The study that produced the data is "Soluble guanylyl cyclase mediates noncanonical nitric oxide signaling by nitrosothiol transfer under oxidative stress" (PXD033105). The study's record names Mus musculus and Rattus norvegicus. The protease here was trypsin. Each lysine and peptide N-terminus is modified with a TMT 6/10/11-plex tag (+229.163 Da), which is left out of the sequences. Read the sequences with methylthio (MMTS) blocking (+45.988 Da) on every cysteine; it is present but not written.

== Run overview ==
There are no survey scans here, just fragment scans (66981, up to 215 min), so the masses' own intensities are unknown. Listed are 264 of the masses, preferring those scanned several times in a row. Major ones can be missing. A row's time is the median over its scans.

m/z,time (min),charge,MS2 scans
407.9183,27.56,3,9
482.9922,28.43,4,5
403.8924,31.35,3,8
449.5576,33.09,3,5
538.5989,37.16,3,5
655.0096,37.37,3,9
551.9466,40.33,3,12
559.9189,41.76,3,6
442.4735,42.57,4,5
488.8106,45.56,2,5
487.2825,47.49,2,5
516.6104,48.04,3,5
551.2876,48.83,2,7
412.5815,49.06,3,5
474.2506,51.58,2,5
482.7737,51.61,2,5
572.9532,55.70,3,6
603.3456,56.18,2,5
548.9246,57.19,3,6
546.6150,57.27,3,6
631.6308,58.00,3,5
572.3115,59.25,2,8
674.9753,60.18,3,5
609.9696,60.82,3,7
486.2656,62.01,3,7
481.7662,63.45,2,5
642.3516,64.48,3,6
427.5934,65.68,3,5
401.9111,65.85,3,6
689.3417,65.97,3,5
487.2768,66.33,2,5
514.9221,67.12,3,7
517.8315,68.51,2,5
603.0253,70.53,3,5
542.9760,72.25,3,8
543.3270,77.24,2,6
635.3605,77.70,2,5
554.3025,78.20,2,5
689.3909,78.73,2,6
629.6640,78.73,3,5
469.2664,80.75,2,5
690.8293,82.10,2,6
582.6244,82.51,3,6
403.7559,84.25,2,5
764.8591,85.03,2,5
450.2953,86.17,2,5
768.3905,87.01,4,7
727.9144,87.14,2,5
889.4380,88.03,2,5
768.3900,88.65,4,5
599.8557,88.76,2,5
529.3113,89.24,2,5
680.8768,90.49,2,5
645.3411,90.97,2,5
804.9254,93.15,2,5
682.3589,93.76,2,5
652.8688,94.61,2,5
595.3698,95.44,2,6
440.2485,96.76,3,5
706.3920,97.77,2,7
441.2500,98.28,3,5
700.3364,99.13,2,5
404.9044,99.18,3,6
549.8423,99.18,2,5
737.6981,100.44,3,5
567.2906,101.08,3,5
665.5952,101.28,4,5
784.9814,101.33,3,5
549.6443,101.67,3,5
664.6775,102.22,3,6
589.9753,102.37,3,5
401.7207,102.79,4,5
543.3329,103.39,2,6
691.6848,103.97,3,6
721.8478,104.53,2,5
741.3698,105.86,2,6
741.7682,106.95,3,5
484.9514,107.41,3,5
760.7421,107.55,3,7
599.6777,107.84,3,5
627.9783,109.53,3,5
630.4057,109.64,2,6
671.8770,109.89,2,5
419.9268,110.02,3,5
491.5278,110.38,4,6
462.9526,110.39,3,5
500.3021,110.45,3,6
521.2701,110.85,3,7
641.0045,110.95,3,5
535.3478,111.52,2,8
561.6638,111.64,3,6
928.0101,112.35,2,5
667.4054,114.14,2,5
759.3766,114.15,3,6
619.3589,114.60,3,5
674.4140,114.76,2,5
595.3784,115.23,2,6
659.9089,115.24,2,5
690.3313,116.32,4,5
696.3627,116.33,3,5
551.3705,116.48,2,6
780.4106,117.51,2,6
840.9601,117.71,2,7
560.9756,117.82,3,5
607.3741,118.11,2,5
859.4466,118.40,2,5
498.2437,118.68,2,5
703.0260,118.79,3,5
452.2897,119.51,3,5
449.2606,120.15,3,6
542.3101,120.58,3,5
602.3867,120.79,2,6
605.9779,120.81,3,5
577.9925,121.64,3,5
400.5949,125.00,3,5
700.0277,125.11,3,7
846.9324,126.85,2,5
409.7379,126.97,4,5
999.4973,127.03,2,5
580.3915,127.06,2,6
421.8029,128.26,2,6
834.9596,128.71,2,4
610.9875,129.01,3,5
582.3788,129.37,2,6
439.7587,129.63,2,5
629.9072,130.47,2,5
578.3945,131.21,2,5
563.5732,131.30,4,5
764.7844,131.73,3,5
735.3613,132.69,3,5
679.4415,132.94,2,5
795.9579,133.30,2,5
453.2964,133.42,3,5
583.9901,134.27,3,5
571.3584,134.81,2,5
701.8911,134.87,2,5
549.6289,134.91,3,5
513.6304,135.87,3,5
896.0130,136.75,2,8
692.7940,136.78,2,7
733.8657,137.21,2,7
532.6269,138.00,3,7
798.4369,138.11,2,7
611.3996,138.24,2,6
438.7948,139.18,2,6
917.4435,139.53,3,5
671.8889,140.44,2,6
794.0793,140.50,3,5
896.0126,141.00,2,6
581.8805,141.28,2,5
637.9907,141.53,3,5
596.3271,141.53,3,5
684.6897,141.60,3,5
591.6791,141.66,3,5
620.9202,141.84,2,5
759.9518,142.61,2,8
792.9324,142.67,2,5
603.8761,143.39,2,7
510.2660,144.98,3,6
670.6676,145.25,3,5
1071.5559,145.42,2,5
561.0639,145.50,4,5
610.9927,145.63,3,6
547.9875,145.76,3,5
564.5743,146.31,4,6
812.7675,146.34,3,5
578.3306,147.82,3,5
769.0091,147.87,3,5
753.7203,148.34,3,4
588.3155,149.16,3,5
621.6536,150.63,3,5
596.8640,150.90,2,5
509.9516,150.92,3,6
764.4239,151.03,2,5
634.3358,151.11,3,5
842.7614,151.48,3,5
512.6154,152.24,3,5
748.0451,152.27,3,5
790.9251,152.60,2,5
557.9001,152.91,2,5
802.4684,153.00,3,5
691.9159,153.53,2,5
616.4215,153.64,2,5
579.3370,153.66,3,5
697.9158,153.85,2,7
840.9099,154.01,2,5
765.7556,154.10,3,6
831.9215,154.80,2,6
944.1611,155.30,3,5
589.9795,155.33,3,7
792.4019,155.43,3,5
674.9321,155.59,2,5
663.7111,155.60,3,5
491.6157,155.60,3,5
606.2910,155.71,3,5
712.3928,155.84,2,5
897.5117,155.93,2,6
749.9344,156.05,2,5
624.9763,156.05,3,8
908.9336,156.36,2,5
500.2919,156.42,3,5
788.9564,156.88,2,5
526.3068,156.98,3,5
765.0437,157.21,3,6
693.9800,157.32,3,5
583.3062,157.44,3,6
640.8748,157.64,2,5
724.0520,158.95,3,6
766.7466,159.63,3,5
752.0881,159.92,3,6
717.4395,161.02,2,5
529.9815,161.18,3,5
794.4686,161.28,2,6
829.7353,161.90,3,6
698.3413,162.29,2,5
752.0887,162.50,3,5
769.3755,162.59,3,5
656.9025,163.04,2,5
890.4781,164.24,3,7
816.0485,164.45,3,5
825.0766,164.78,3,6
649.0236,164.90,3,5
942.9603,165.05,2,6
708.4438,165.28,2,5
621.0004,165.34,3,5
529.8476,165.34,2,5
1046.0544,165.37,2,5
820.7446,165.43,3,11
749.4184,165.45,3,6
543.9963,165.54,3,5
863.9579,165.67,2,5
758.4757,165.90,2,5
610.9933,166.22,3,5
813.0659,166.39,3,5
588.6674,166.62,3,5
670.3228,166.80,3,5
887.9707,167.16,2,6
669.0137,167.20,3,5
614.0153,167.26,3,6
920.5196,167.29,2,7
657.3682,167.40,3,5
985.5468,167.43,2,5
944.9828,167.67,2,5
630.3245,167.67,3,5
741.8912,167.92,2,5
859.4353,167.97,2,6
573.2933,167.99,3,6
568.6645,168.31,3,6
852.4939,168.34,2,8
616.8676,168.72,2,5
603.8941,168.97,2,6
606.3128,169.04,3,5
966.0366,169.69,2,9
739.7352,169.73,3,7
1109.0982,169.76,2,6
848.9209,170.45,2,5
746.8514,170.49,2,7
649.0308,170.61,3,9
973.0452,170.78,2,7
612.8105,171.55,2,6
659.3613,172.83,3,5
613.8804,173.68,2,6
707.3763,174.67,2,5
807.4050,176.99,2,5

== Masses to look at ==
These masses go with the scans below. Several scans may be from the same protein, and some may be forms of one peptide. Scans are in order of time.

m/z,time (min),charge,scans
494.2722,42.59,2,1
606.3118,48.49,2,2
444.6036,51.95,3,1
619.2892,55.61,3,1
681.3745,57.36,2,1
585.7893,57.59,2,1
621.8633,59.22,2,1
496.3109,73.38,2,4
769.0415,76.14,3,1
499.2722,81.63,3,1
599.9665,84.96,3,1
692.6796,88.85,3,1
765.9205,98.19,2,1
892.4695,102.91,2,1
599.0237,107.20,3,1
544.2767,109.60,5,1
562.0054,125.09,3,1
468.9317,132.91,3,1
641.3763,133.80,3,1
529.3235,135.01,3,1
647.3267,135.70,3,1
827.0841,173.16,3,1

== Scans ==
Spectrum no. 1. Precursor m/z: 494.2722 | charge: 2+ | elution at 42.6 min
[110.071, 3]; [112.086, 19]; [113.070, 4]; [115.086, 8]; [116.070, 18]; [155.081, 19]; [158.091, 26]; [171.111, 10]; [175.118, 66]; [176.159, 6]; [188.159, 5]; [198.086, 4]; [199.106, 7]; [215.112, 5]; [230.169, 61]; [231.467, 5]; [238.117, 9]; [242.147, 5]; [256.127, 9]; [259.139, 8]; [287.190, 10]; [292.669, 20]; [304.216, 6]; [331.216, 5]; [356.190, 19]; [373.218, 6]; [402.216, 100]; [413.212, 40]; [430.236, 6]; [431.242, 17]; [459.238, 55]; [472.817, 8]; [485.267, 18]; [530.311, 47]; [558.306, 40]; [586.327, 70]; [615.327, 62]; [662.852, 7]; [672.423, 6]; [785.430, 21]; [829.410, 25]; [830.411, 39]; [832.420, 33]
Best candidate: GDGVGPTR, 99%
Protein: Protein PRRC2A (Prrc2a, Q6MG48, Rattus norvegicus) (or a close relative)
Explained peaks: y1 175.118, y3 373.218, y4 430.236, y6 586.327, b1 287.190, b2 402.216, b3 459.238, b4 558.306, b5 615.327, y1-NH3 158.091, y2-NH3 259.139, y3-NH3 356.190, y4-NH3 413.212, a3 431.242, a4 530.311, p-H2O^2 485.267, int(GP) 155.081, int(PT-CO) 171.111, int(PT) 199.106, int(GPT-H2O) 238.117, int(GPT) 256.127, imm R-NH3 112.086, cleaved tag 230.169

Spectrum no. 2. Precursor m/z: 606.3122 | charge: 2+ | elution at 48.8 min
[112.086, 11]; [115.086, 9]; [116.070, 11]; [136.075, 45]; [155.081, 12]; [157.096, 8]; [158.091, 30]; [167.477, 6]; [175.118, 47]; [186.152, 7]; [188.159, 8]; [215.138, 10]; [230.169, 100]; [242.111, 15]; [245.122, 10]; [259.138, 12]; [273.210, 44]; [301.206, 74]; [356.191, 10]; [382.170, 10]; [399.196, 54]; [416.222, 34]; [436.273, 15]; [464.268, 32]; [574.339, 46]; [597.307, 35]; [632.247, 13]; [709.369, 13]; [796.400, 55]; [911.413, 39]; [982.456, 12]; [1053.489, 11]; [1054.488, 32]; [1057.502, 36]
Best candidate: AYSTGSPGSR, 99%
Protein: Rho family-interacting cell polarization regulator 1 (Ripor1, Q4FZU8, Rattus norvegicus)
Explained peaks: y1 175.118, y4 416.222, y9 911.413, b1 301.206, b2 464.268, b5 709.369, b6 796.400, y1-NH3 158.091, y2-NH3 245.122, y4-NH3 399.196, a1 273.210, a2 436.273, p-H2O^2 597.307, int(PG) 155.081, int(GSP) 242.111, imm R-NH3 112.086, imm Y 136.075, cleaved tag 230.169

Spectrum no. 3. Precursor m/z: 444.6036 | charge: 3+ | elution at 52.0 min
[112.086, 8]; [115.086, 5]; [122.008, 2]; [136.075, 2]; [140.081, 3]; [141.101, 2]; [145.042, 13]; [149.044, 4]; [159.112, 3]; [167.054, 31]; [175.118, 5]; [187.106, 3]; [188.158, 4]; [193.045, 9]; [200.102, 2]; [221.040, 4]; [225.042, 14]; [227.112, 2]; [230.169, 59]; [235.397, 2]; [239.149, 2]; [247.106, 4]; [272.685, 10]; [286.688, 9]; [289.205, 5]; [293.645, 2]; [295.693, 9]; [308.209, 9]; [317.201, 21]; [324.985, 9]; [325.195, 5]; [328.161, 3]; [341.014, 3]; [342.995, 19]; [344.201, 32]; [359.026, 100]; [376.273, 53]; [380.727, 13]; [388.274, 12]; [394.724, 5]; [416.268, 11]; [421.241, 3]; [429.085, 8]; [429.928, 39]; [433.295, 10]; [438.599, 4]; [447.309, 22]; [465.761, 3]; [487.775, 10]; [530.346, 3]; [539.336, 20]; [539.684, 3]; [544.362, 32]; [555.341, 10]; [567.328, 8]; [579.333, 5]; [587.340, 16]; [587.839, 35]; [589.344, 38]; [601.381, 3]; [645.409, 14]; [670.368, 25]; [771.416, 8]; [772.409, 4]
Best candidate: SVRDTPAK, 99%
Protein: Nucleophosmin (Npm1, P13084, Rattus norvegicus)
Explained peaks: y1 376.273, y2 447.309, y3 544.362, y3^2 272.685, y4 645.409, b1 317.201, b2 416.268, b3^2 286.688, b4^2 344.201, b5^2 394.724, b3-NH3 555.341, b4-NH3 670.368, b5-NH3 771.416, a1 289.205, a2 388.274, p-H2O^3 438.599, imm R-NH3 112.086, cleaved tag 230.169

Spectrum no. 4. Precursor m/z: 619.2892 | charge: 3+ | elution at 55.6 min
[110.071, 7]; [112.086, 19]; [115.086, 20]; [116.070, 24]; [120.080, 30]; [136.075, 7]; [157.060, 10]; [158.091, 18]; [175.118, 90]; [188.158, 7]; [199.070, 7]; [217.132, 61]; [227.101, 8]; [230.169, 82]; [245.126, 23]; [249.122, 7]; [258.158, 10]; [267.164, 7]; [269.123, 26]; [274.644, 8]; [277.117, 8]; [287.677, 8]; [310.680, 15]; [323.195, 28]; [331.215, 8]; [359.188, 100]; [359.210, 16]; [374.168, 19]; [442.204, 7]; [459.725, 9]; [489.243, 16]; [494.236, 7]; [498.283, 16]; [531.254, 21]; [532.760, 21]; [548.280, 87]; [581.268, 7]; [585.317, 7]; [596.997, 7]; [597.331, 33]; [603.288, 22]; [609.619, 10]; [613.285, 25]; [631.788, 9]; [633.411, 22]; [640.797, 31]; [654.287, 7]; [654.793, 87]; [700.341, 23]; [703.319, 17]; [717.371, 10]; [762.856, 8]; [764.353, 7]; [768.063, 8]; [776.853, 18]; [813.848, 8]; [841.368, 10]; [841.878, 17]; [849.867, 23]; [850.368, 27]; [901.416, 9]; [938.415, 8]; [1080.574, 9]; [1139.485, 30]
Best candidate: ERSDSGGSSSEPFER, 99%
Protein: Protein PRRC2A (Prrc2a, Q6MG48, Rattus norvegicus)
Explained peaks: y1 175.118, y4 548.280, y4^2 274.644, y6 764.353, y8 938.415, y11 1139.485, b1 359.210, b2^2 258.158, b4 717.371, b4^2 359.188, b7^2 459.725, b11^2 654.793, b12^2 703.319, b13^2 776.853, b14^2 841.368, y1-NH3 158.091, y4-NH3 531.254, y6-NH3^2 374.168, b2-NH3 498.283, b3-NH3 585.317, b4-NH3 700.341, b7-NH3 901.416, b8-H2O^2 494.236, b10-H2O^2 581.268, a1 331.215, p-H2O^3 613.285, int(PF-CO) 217.132, int(EP) 227.101, int(PF) 245.126, int(FE-CO) 249.122, int(FE) 277.117, imm R-NH3 112.086, imm F 120.080, cleaved tag 230.169

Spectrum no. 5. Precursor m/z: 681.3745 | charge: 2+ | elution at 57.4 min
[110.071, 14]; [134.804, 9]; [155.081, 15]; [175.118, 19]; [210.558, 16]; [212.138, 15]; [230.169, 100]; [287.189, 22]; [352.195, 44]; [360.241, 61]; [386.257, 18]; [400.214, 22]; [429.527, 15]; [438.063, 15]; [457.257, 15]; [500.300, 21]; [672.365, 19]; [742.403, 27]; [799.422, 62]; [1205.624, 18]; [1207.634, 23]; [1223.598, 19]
Best candidate: GVGGGGQGPPPPR, 99%
Protein: Protein PRRC2A (Prrc2a, Q6MG48, Rattus norvegicus)
Explained peaks: y1 175.118, b1 287.189, b2 386.257, b4 500.300, b7 742.403, b8 799.422, y3-NH3 352.195, p-H2O^2 672.365, cleaved tag 230.169

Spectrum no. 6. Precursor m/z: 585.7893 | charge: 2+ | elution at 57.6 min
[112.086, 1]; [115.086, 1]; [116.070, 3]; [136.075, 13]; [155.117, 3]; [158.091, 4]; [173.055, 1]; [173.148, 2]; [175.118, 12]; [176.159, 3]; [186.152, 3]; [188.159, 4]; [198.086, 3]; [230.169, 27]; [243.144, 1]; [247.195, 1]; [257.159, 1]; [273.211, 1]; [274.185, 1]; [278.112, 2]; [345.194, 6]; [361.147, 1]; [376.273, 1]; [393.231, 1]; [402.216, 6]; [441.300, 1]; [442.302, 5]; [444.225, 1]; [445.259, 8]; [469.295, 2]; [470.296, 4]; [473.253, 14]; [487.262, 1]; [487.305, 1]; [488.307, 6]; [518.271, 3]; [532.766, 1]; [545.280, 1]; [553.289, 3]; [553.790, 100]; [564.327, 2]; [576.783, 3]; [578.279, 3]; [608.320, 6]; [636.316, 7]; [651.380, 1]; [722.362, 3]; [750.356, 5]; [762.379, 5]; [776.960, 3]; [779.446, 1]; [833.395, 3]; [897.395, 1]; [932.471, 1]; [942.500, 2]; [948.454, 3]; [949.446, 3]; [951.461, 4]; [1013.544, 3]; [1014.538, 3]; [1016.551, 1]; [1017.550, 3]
Best candidate: DGAYNM[Oxidation]VR, 99%
Protein: Rho family-interacting cell polarization regulator 1 (Ripor1, Q4FZU8, Rattus norvegicus)
Explained peaks: y1 175.118, y2 274.185, b1 345.194, b2 402.216, b3 473.253, b4 636.316, b5 750.356, b6 897.395, y1-NH3 158.091, y2-NH3 257.159, y7-CH4SO 762.379, b6-CH4SO 833.395, a3 445.259, a4 608.320, a5 722.362, p-CH4SO^2 553.790, p-H2O^2 576.783, imm R-NH3 112.086, imm Y 136.075, cleaved tag 230.169

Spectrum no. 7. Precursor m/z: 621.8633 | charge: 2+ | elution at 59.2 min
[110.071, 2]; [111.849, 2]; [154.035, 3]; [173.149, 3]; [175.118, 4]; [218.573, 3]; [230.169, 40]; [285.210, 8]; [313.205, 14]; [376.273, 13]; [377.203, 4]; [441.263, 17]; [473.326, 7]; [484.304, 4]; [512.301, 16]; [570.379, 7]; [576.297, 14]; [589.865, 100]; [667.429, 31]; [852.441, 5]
Best candidate: M[Oxidation]QAPPPK, 99%
Protein: Protein PRRC2A (Prrc2a, Q6MG48, Rattus norvegicus)
Explained peaks: y1 376.273, y2 473.326, y3 570.379, y4 667.429, b1 377.203, b3 576.297, b2-CH4SO 441.263, b3-CH4SO 512.301, p-CH4SO^2 589.865, cleaved tag 230.169

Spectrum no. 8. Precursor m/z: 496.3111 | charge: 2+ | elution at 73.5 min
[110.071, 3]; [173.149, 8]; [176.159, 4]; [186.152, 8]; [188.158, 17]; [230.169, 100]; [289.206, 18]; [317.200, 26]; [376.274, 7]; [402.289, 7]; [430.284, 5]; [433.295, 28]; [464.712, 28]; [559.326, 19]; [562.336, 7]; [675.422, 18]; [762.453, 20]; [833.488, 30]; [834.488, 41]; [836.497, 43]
Best candidate: no peptide assigned

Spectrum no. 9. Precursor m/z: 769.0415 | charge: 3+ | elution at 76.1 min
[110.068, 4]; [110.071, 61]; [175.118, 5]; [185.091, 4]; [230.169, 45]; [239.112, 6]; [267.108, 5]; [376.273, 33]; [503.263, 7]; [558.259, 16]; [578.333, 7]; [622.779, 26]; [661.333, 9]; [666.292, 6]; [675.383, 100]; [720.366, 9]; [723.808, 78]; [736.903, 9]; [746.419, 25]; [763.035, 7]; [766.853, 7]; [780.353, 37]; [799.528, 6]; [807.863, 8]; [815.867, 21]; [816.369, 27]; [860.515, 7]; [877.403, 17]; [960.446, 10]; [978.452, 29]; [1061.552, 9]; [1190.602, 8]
Best candidate: GSETGSETHESDLAPSDK, 99%
Protein: Protein PRRC2A (Prrc2a, Q6MG48, Rattus norvegicus)
Explained peaks: y1 376.273, y3 578.333, y4 675.383, y5 746.419, y8 1061.552, y9 1190.602, b3 503.263, b5 661.333, b7 877.403, b8 978.452, b9^2 558.259, b10^2 622.779, b11^2 666.292, b12^2 723.808, b13^2 780.353, b14^2 815.867, b8-H2O 960.446, p-H2O^3 763.035, int(PS) 185.091, int(TH) 239.112, int(HE) 267.108, imm H 110.071, cleaved tag 230.169, b14^2 iso1 816.369

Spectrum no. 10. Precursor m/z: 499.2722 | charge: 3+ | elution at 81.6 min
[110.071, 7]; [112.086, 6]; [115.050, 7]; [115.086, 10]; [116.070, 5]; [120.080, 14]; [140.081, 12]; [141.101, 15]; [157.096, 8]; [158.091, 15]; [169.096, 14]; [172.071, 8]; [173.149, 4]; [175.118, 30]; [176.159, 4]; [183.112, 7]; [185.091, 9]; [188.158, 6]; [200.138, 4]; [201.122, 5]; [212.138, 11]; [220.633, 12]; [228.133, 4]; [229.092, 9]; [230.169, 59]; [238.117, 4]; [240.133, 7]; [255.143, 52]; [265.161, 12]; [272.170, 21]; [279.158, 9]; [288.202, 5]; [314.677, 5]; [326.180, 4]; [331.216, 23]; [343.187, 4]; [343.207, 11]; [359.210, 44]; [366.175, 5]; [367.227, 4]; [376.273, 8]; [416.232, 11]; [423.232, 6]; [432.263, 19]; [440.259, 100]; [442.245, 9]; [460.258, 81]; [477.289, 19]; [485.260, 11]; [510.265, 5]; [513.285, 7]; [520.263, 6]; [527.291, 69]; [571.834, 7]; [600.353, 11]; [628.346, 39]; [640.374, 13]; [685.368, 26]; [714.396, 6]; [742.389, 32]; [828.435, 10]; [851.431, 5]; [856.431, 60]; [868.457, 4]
Best candidate: ETPAGGNLSPAPR, 99%
Protein: Protein PRRC2A (Prrc2a, Q6MG48, Rattus norvegicus)
Explained peaks: y1 175.118, y2 272.170, y3 343.207, y4 440.259, y4^2 220.633, y5 527.291, y6 640.374, y9 868.457, b1 359.210, b2 460.258, b4 628.346, b5 685.368, b6 742.389, b7 856.431, y1-NH3 158.091, y2-NH3 255.143, y3-NH3 326.180, y4-NH3 423.232, y5-NH3 510.265, y9-NH3 851.431, b2-H2O 442.245, a1 331.216, a2 432.263, a4 600.353, a6 714.396, a7 828.435, int(GG) 115.050, int(PA-CO) 141.101, int(SP-CO) 157.096, int(PA) 169.096, int(GN) 172.071, int(LS-H2O) 183.112, int(SP) 185.091, int(NL-CO) 200.138, int(LS) 201.122, int(NL) 228.133, int(GGN) 229.092, imm R-NH3 112.086, cleaved tag 230.169

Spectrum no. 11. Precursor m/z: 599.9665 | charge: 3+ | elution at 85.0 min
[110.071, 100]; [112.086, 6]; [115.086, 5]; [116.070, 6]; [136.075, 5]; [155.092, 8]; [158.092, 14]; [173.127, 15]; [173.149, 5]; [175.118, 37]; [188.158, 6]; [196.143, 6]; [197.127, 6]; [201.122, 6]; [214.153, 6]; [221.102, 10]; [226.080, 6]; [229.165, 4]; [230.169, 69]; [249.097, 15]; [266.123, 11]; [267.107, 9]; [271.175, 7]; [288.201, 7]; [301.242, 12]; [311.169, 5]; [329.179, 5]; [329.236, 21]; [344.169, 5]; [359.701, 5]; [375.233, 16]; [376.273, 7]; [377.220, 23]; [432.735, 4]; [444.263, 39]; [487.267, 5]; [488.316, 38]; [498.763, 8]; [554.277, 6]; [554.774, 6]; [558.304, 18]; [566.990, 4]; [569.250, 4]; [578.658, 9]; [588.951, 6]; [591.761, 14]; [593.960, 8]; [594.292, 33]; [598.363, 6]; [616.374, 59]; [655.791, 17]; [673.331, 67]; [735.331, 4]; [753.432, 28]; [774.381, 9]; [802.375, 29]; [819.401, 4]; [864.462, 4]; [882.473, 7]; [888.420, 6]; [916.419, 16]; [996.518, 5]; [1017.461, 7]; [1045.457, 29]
Best candidate: VDNDENEHQLSLR, 99%
Protein: Nucleophosmin (Npm1, P13084, Rattus norvegicus)
Explained peaks: y1 175.118, y2 288.201, y3 375.233, y4 488.316, y5 616.374, y6 753.432, y6^2 377.220, y7 882.473, y8 996.518, y8^2 498.763, y12^2 735.331, b1 329.236, b2 444.263, b3 558.304, b4 673.331, b5 802.375, b6 916.419, b7 1045.457, b8^2 591.761, b9^2 655.791, y1-NH3 158.092, y2-NH3 271.175, y5-H2O 598.363, y7-H2O 864.462, y7-H2O^2 432.735, y9-H2O^2 554.277, y9-NH3^2 554.774, a1 301.242, a5 774.381, a6 888.420, a7 1017.461, p-H2O^3 593.960, p-NH3^3 594.292, int(LS-CO) 173.127, int(LS) 201.122, int(EH-H2O) 249.097, int(HQ) 266.123, int(EH) 267.107, int(QLS-H2O) 311.169, int(QLS) 329.179, imm H 110.071, imm R-NH3 112.086, cleaved tag 230.169

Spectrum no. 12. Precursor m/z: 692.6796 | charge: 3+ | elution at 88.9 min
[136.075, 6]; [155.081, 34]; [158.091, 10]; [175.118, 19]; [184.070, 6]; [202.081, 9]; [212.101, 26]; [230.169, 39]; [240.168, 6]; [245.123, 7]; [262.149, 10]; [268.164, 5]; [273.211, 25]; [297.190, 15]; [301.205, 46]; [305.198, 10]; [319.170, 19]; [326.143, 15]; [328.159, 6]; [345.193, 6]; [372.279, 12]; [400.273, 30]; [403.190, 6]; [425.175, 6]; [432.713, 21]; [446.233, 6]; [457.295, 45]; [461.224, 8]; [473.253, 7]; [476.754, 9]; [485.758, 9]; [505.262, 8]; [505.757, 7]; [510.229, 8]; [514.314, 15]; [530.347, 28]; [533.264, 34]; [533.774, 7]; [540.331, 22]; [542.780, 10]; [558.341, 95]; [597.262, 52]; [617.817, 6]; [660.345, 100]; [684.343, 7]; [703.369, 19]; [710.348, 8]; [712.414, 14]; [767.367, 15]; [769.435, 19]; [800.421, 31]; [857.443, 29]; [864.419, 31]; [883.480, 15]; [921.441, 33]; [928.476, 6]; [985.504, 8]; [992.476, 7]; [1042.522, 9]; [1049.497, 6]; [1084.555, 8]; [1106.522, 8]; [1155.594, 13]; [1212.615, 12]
Best candidate: AVGTPGGNSGGAGPGISTM[Oxidation]SR, 99%
Protein: Protein PRRC2A (Prrc2a, Q6MG48, Rattus norvegicus)
Explained peaks: y1 175.118, y2 262.149, y4 510.229, y5 597.262, y6 710.348, y7 767.367, y8 864.419, y8^2 432.713, y9 921.441, y9^2 461.224, y10 992.476, y11 1049.497, y12 1106.522, b1 301.205, b2 400.273, b3 457.295, b4 558.341, b6 712.414, b7 769.435, b8 883.480, b11 1084.555, b12 1155.594, b13 1212.615, y1-NH3 158.091, y2-NH3 245.123, y4-CH4SO 446.233, y5-CH4SO 533.264, y7-CH4SO 703.369, y8-CH4SO 800.421, y9-CH4SO 857.443, y10-CH4SO 928.476, y11-CH4SO 985.504, y12-CH4SO 1042.522, b4-H2O 540.331, a1 273.211, a2 372.279, a4 530.347, int(PG) 155.081, int(NS-H2O) 184.070, int(NS) 202.081, int(PGG) 212.101, int(PGI) 268.164, int(PGGN) 326.143, cleaved tag 230.169

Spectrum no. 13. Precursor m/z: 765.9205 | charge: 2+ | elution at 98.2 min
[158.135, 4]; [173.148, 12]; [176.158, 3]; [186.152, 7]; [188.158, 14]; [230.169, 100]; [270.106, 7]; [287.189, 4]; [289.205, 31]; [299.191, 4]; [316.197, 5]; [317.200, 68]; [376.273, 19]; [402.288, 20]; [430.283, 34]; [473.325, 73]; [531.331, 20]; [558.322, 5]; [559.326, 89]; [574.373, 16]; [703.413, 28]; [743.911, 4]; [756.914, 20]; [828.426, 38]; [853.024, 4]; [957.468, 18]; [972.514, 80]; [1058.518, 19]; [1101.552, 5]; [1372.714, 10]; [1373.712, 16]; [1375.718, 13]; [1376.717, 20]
Best candidate: SLEPGDETPK, 99%
Protein: Protein PRRC2A (Prrc2a, Q6MG48, Rattus norvegicus)
Explained peaks: y1 376.273, y2 473.325, y3 574.373, y4 703.413, y7 972.514, y8 1101.552, b1 317.200, b2 430.283, b3 559.326, b6 828.426, b7 957.468, b8 1058.518, a1 289.205, a2 402.288, a3 531.331, p-H2O^2 756.914, int(PGD) 270.106, cleaved tag 230.169

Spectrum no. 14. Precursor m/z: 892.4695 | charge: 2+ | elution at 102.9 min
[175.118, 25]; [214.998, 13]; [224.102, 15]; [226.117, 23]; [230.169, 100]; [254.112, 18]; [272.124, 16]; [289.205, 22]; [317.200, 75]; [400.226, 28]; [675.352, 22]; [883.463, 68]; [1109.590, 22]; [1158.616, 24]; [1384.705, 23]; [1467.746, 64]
Best candidate: SPSSSPSSIVPEPQR, 90%
Protein: Rho family-interacting cell polarization regulator 1 (Ripor1, Q4FZU8, Rattus norvegicus)
Explained peaks: y1 175.118, y3 400.226, y10 1109.590, y14 1467.746, b1 317.200, b5 675.352, b10 1158.616, b12 1384.705, a1 289.205, p-H2O^2 883.463, int(PQ) 226.117, int(PSS-H2O) 254.112, int(PSS) 272.124, cleaved tag 230.169

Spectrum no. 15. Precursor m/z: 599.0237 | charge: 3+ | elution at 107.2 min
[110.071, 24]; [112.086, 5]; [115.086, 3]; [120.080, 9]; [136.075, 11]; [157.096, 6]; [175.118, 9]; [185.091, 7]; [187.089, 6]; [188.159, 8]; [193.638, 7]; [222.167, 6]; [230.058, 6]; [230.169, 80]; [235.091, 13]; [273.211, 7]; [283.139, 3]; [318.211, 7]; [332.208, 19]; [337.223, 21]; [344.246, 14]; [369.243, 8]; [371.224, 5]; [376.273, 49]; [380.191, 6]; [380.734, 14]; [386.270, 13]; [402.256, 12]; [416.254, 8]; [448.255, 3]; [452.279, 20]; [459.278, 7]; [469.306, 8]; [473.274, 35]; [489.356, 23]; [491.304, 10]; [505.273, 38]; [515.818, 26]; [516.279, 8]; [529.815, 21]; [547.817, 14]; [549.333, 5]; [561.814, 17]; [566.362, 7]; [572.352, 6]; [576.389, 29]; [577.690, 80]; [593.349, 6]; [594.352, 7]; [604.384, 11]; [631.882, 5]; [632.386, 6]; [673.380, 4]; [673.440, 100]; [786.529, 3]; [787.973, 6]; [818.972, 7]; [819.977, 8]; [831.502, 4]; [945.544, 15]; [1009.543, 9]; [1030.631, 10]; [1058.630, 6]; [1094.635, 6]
Best candidate: RM[Oxidation]PPPANLPSLK, 99%
Protein: Protein PRRC2A (Prrc2a, Q6MG48, Rattus norvegicus) (or a close relative)
Explained peaks: y1 376.273, y2 489.356, y3 576.389, y4 673.440, y4^2 337.223, y5 786.529, y10^2 631.882, b1 386.270, b1^2 193.638, b6^2 448.255, b7 1009.543, b7^2 505.273, b8^2 561.814, b2-CH4SO 469.306, b2-NH3 516.279, b3-CH4SO 566.362, b6-CH4SO 831.502, b7-CH4SO 945.544, b8-CH4SO 1058.630, p-CH4SO^3 577.690, p-NH3^3 593.349, int(PAN) 283.139, int(PPAN) 380.191, imm R-NH3 112.086, cleaved tag 230.169, y10^2 iso1 632.386

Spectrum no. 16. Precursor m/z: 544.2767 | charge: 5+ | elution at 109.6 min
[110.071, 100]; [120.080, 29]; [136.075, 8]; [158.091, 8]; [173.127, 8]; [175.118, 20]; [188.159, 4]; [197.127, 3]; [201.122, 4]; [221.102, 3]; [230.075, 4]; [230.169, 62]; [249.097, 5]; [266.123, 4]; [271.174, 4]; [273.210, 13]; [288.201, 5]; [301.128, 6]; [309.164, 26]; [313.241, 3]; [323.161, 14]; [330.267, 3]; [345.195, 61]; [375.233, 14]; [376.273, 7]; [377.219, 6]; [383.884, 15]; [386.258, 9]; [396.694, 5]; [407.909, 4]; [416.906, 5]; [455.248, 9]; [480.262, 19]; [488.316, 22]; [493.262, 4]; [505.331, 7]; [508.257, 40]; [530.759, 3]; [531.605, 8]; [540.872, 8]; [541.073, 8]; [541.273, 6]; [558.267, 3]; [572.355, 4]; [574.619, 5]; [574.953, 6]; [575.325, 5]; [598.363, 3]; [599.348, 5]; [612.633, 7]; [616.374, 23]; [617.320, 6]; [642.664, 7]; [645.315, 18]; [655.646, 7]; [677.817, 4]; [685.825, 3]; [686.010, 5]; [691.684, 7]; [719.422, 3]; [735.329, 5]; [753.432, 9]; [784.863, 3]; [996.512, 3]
Against scan 11, the neutral mass is about 919.47 Da heavier. The peaks in common include that scan's y2, y3, y4, y5, y6, y6^2, y8 and y12^2.
Best candidate: DYHFKVDNDENEHQLSLR, 99%
Protein: Nucleophosmin (Npm1, P13084, Rattus norvegicus)
Explained peaks: y1 175.118, y2 288.201, y3 375.233, y4 488.316, y5 616.374, y6 753.432, y6^2 377.219, y8 996.512, y11^2 677.817, y12^2 735.329, y13^2 784.863, y14^3 642.664, y15^3 691.684, b1 345.195, b2 508.257, b3 645.315, b3^2 323.161, b4^2 396.694, b5^2 575.325, b5^3 383.884, b6^3 416.906, b7^3 455.248, b8^3 493.262, b9^3 531.605, b10^3 574.619, b11^3 612.633, b12^3 655.646, y1-NH3 158.091, y2-NH3 271.174, y5-H2O 598.363, y5-NH3 599.348, a2 480.262, a3 617.320, p-NH3^5 540.872, int(LS-CO) 173.127, int(LS) 201.122, int(DN) 230.075, int(HQ) 266.123, int(YH) 301.128, int(FK) 505.331, int(KVD) 572.355, int(FKVD) 719.422, imm H 110.071, imm F 120.080, imm Y 136.075, cleaved tag 230.169, p-NH3^5 iso1 541.073, p-NH3^5 iso2 541.273, b10^3 iso1 574.953

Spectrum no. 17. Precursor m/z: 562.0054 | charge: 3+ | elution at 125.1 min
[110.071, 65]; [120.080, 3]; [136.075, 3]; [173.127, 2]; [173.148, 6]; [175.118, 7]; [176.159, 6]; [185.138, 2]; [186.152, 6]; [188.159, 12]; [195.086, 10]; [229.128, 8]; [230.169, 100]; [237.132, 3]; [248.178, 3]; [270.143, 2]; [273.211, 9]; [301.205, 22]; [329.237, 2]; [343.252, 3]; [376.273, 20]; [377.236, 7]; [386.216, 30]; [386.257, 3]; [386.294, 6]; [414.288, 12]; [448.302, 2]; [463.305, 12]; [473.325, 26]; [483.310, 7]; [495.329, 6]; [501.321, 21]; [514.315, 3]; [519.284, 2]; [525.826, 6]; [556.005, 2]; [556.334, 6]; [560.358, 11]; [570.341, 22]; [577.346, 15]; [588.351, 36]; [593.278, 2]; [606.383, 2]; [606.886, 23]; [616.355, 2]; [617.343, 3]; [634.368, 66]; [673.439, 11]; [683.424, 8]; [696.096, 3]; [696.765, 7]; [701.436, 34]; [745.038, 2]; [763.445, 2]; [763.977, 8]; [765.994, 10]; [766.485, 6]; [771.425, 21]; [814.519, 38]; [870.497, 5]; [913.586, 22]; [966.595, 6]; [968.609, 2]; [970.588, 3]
Best candidate: ALSSLLVHGNSK, 99%
Protein: Rho family-interacting cell polarization regulator 1 (Ripor1, Q4FZU8, Rattus norvegicus)
Explained peaks: y1 376.273, y2 463.305, y3 577.346, y4 634.368, y5 771.425, y5^2 386.216, y6 870.497, b1 301.205, b2 414.288, b3 501.321, b4 588.351, b5 701.436, b6 814.519, b7 913.586, b8^2 525.826, y4-H2O 616.355, y4-NH3 617.343, b3-H2O 483.310, b4-H2O 570.341, b5-H2O 683.424, a1 273.211, a2 386.294, a3 473.325, a4 560.358, a5 673.439, p-H2O^3 556.005, p-NH3^3 556.334, int(HG) 195.086, int(VH) 237.132, imm H 110.071, cleaved tag 230.169

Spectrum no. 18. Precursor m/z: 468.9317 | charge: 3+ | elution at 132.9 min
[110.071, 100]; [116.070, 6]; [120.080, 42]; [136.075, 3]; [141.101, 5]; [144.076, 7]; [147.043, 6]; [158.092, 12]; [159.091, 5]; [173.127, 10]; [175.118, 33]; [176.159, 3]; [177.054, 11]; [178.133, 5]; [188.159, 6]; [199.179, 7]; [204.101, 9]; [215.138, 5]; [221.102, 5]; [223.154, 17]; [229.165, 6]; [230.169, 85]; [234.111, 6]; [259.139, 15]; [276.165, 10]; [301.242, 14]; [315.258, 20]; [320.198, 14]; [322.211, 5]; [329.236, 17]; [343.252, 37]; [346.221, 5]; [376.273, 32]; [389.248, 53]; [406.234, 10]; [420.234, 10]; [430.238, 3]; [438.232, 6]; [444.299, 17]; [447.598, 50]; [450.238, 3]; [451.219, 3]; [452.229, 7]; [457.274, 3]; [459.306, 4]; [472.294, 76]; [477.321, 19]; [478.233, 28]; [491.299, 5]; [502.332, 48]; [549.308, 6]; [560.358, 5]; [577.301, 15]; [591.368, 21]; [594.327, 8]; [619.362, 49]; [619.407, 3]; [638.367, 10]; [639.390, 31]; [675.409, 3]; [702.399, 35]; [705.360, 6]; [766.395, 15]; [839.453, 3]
Best candidate: LEFM[Oxidation]HILTR, 99%
Protein: Caspase-3 (Casp3, P55213, Rattus norvegicus)
Explained peaks: y1 175.118, y2 276.165, y3 389.248, y4 502.332, y5 639.390, y5^2 320.198, b1 343.252, b2 472.294, b3 619.362, b4 766.395, b5^2 452.229, y1-NH3 158.092, y2-NH3 259.139, b4-CH4SO 702.399, b5-CH4SO 839.453, a1 315.258, a2 444.299, a3 591.368, p-CH4SO^3 447.598, int(LT) 215.138, imm H 110.071, imm F 120.080, cleaved tag 230.169

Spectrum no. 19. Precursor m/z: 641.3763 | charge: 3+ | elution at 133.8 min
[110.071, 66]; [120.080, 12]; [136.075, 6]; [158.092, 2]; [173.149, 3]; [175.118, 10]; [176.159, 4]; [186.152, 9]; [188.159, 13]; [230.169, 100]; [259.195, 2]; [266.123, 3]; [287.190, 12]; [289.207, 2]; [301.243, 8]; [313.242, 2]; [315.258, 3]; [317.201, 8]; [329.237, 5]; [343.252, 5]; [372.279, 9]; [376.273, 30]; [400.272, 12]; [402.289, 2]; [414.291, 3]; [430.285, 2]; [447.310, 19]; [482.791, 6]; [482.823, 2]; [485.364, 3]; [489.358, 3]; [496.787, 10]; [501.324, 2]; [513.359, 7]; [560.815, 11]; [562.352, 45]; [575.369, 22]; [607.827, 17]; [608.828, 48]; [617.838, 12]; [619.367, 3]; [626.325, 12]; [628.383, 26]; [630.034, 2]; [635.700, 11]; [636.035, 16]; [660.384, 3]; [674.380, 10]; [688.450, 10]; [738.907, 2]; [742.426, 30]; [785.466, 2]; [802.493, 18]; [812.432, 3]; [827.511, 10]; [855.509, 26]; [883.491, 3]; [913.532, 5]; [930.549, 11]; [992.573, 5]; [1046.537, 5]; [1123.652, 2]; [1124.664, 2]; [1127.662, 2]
Best candidate: GLLDNLHQNIQAK, 99%
Protein: Type II inositol 3,4-bisphosphate 4-phosphatase (Inpp4b, Q9QWG5, Rattus norvegicus)
Explained peaks: y1 376.273, y2 447.310, y3 575.369, y4 688.450, y5 802.493, y6 930.549, b1 287.190, b2 400.272, b3 513.359, b4 628.383, b5 742.426, b6 855.509, b7 992.573, b7^2 496.787, b8^2 560.815, b9^2 617.838, b10^2 674.380, y2-NH3 430.285, y5-NH3 785.466, y6-NH3 913.532, b9-H2O^2 608.828, a1 259.195, a2 372.279, a3 485.364, a6 827.511, p-NH3^3 635.700, int(HQ) 266.123, imm H 110.071, cleaved tag 230.169, p-NH3^3 iso1 636.035

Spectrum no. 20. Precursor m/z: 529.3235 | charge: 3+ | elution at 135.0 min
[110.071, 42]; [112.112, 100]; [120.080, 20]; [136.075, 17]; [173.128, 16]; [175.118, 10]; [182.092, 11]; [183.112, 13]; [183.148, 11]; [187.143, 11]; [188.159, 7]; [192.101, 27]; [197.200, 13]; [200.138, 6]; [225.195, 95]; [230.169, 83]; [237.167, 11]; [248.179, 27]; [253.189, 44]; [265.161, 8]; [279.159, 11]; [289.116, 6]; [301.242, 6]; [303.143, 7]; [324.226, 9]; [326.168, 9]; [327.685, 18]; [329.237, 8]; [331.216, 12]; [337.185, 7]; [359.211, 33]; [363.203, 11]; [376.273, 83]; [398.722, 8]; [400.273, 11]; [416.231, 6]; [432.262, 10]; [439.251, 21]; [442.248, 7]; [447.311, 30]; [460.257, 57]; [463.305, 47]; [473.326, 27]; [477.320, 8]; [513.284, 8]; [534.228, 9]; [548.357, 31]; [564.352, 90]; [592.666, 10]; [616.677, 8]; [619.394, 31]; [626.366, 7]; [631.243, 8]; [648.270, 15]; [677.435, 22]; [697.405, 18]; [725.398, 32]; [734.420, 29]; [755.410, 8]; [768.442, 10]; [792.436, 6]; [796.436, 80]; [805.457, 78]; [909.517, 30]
Best candidate: ETPPAALITSK, 99%
Protein: Protein PRRC2A (Prrc2a, Q6MG48, Rattus norvegicus)
Explained peaks: y1 376.273, y2 463.305, y3 564.352, y4 677.435, b1 359.211, b2 460.257, b5 725.398, b6 796.436, b7 909.517, b2-H2O 442.248, a1 331.216, a2 432.262, a5 697.405, a6 768.442, int(PPAA) 337.185, cleaved tag 230.169

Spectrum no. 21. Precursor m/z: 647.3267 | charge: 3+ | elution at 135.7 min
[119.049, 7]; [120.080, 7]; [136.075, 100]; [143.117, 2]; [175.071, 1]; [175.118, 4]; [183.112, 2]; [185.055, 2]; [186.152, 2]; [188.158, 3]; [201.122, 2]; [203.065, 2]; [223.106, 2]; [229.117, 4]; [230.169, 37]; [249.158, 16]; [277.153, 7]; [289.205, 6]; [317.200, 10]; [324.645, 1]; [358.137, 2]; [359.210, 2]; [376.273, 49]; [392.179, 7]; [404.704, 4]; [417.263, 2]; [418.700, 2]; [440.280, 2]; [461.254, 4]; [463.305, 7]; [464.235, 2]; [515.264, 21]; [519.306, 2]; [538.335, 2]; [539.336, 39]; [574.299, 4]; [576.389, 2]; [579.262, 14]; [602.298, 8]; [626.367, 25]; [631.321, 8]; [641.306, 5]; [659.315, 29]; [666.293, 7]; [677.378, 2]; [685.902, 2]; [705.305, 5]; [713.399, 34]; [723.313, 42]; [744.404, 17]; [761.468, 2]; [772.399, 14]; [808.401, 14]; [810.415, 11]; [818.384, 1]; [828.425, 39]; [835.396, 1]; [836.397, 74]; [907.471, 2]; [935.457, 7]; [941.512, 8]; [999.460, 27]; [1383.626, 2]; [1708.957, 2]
Best candidate: SM[Oxidation]DSGIYLDSSYK, 99%
Protein: Caspase-3 (Casp3, P55213, Rattus norvegicus)
Explained peaks: y1 376.273, y2 539.336, y3 626.367, y4 713.399, y5 828.425, y6 941.512, b1 317.200, b2 464.235, b3 579.262, b4 666.293, b5 723.313, b6 836.397, b7 999.460, y5-H2O 810.415, b3-CH4SO 515.264, b4-CH4SO 602.298, b5-CH4SO 659.315, b5-H2O 705.305, b6-CH4SO 772.399, b6-H2O 818.384, b7-CH4SO 935.457, b11-H2O 1383.626, a1 289.205, a6 808.401, int(SS) 175.071, int(DS-H2O) 185.055, int(LD-CO) 201.122, int(DS) 203.065, int(LD) 229.117, int(IY-CO) 249.158, int(IY) 277.153, int(YLD) 392.179, imm Y 136.075, cleaved tag 230.169

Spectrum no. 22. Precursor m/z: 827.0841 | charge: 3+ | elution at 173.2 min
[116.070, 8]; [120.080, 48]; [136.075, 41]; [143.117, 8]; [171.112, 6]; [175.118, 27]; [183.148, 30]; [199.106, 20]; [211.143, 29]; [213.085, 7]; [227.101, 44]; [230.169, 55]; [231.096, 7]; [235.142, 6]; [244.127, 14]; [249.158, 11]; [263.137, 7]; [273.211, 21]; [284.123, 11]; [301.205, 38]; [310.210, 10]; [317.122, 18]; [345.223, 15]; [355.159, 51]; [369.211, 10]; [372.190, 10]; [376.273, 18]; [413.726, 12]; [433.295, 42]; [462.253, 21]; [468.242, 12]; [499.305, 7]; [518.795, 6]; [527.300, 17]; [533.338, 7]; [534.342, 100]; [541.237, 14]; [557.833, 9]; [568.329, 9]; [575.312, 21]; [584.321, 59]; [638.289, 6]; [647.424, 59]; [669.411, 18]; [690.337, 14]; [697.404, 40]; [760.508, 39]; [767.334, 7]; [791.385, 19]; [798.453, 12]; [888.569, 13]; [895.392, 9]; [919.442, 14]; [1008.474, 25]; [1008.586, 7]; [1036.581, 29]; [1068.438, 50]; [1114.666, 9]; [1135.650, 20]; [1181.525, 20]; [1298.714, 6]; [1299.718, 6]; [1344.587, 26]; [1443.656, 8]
Best candidate: APEGIEPLVYLCQTDTEAVR, 99%
Protein: Rho family-interacting cell polarization regulator 1 (Ripor1, Q4FZU8, Rattus norvegicus)
Explained peaks: y1 175.118, y3 345.223, y5 575.312, y6 690.337, y7 791.385, y8 919.442, y9 1068.438, y10 1181.525, y11 1344.587, y12 1443.656, b1 301.205, b3 527.300, b4 584.321, b5 697.404, b8 1036.581, b9 1135.650, b10 1298.714, a1 273.211, a3 499.305, a5 669.411, a8 1008.586, int(PEG) 284.123, int(PLV) 310.210, imm Y 136.075, cleaved tag 230.169, b10 iso1 1299.718

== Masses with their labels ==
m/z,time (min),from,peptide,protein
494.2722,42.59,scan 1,GDGVGPTR,Prrc2a (or a close relative)
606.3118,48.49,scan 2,AYSTGSPGSR,Ripor1
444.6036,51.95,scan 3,SVRDTPAK,Npm1
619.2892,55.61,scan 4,ERSDSGGSSSEPFER,Prrc2a
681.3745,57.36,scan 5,GVGGGGQGPPPPR,Prrc2a
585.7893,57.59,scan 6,DGAYNM[Oxidation]VR,Ripor1
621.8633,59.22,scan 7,M[Oxidation]QAPPPK,Prrc2a
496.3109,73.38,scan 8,unlabelled,-
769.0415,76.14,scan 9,GSETGSETHESDLAPSDK,Prrc2a
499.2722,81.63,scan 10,ETPAGGNLSPAPR,Prrc2a
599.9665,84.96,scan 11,VDNDENEHQLSLR,Npm1
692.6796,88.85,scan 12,AVGTPGGNSGGAGPGISTM[Oxidation]SR,Prrc2a
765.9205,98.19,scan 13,SLEPGDETPK,Prrc2a
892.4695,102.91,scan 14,SPSSSPSSIVPEPQR,Ripor1
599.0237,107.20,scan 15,RM[Oxidation]PPPANLPSLK,Prrc2a (or a close relative)
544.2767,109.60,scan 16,DYHFKVDNDENEHQLSLR,Npm1
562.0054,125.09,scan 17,ALSSLLVHGNSK,Ripor1
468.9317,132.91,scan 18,LEFM[Oxidation]HILTR,Casp3
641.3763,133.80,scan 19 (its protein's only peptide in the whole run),GLLDNLHQNIQAK,Inpp4b (rests on one peptide)
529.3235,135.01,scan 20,ETPPAALITSK,Prrc2a
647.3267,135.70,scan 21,SM[Oxidation]DSGIYLDSSYK,Casp3
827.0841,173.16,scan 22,APEGIEPLVYLCQTDTEAVR,Ripor1

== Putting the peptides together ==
- Scans 1, 4, 5, 7, 9, 10, 12, 13, 15 and 20: 10 peptides of Protein PRRC2A (Prrc2a, Q6MG48, Rattus norvegicus). These scans cover residues 55-66, 619-626, 758-772, 880-886, 909-921, 972-981, 999-1011, 1108-1125 and 1340-1371 of its 2161 residues. 2 of the peptides could also come from a close relative.
- Scans 2, 6, 14, 17 and 22: 5 peptides of Rho family-interacting cell polarization regulator 1 (Ripor1, Q4FZU8, Rattus norvegicus). These scans cover residues 154-171, 749-763, 1095-1106 and 1156-1175 of its 1217 residues.
- Scans 3, 11 and 16: 3 peptides of Nucleophosmin (Npm1, P13084, Rattus norvegicus). These scans cover residues 28-45 and 194-201 of its 292 residues.
- Scans 18 and 21: 2 peptides of Caspase-3 (Casp3, P55213, Rattus norvegicus). These scans cover residues 26-38 and 230-238 of its 277 residues.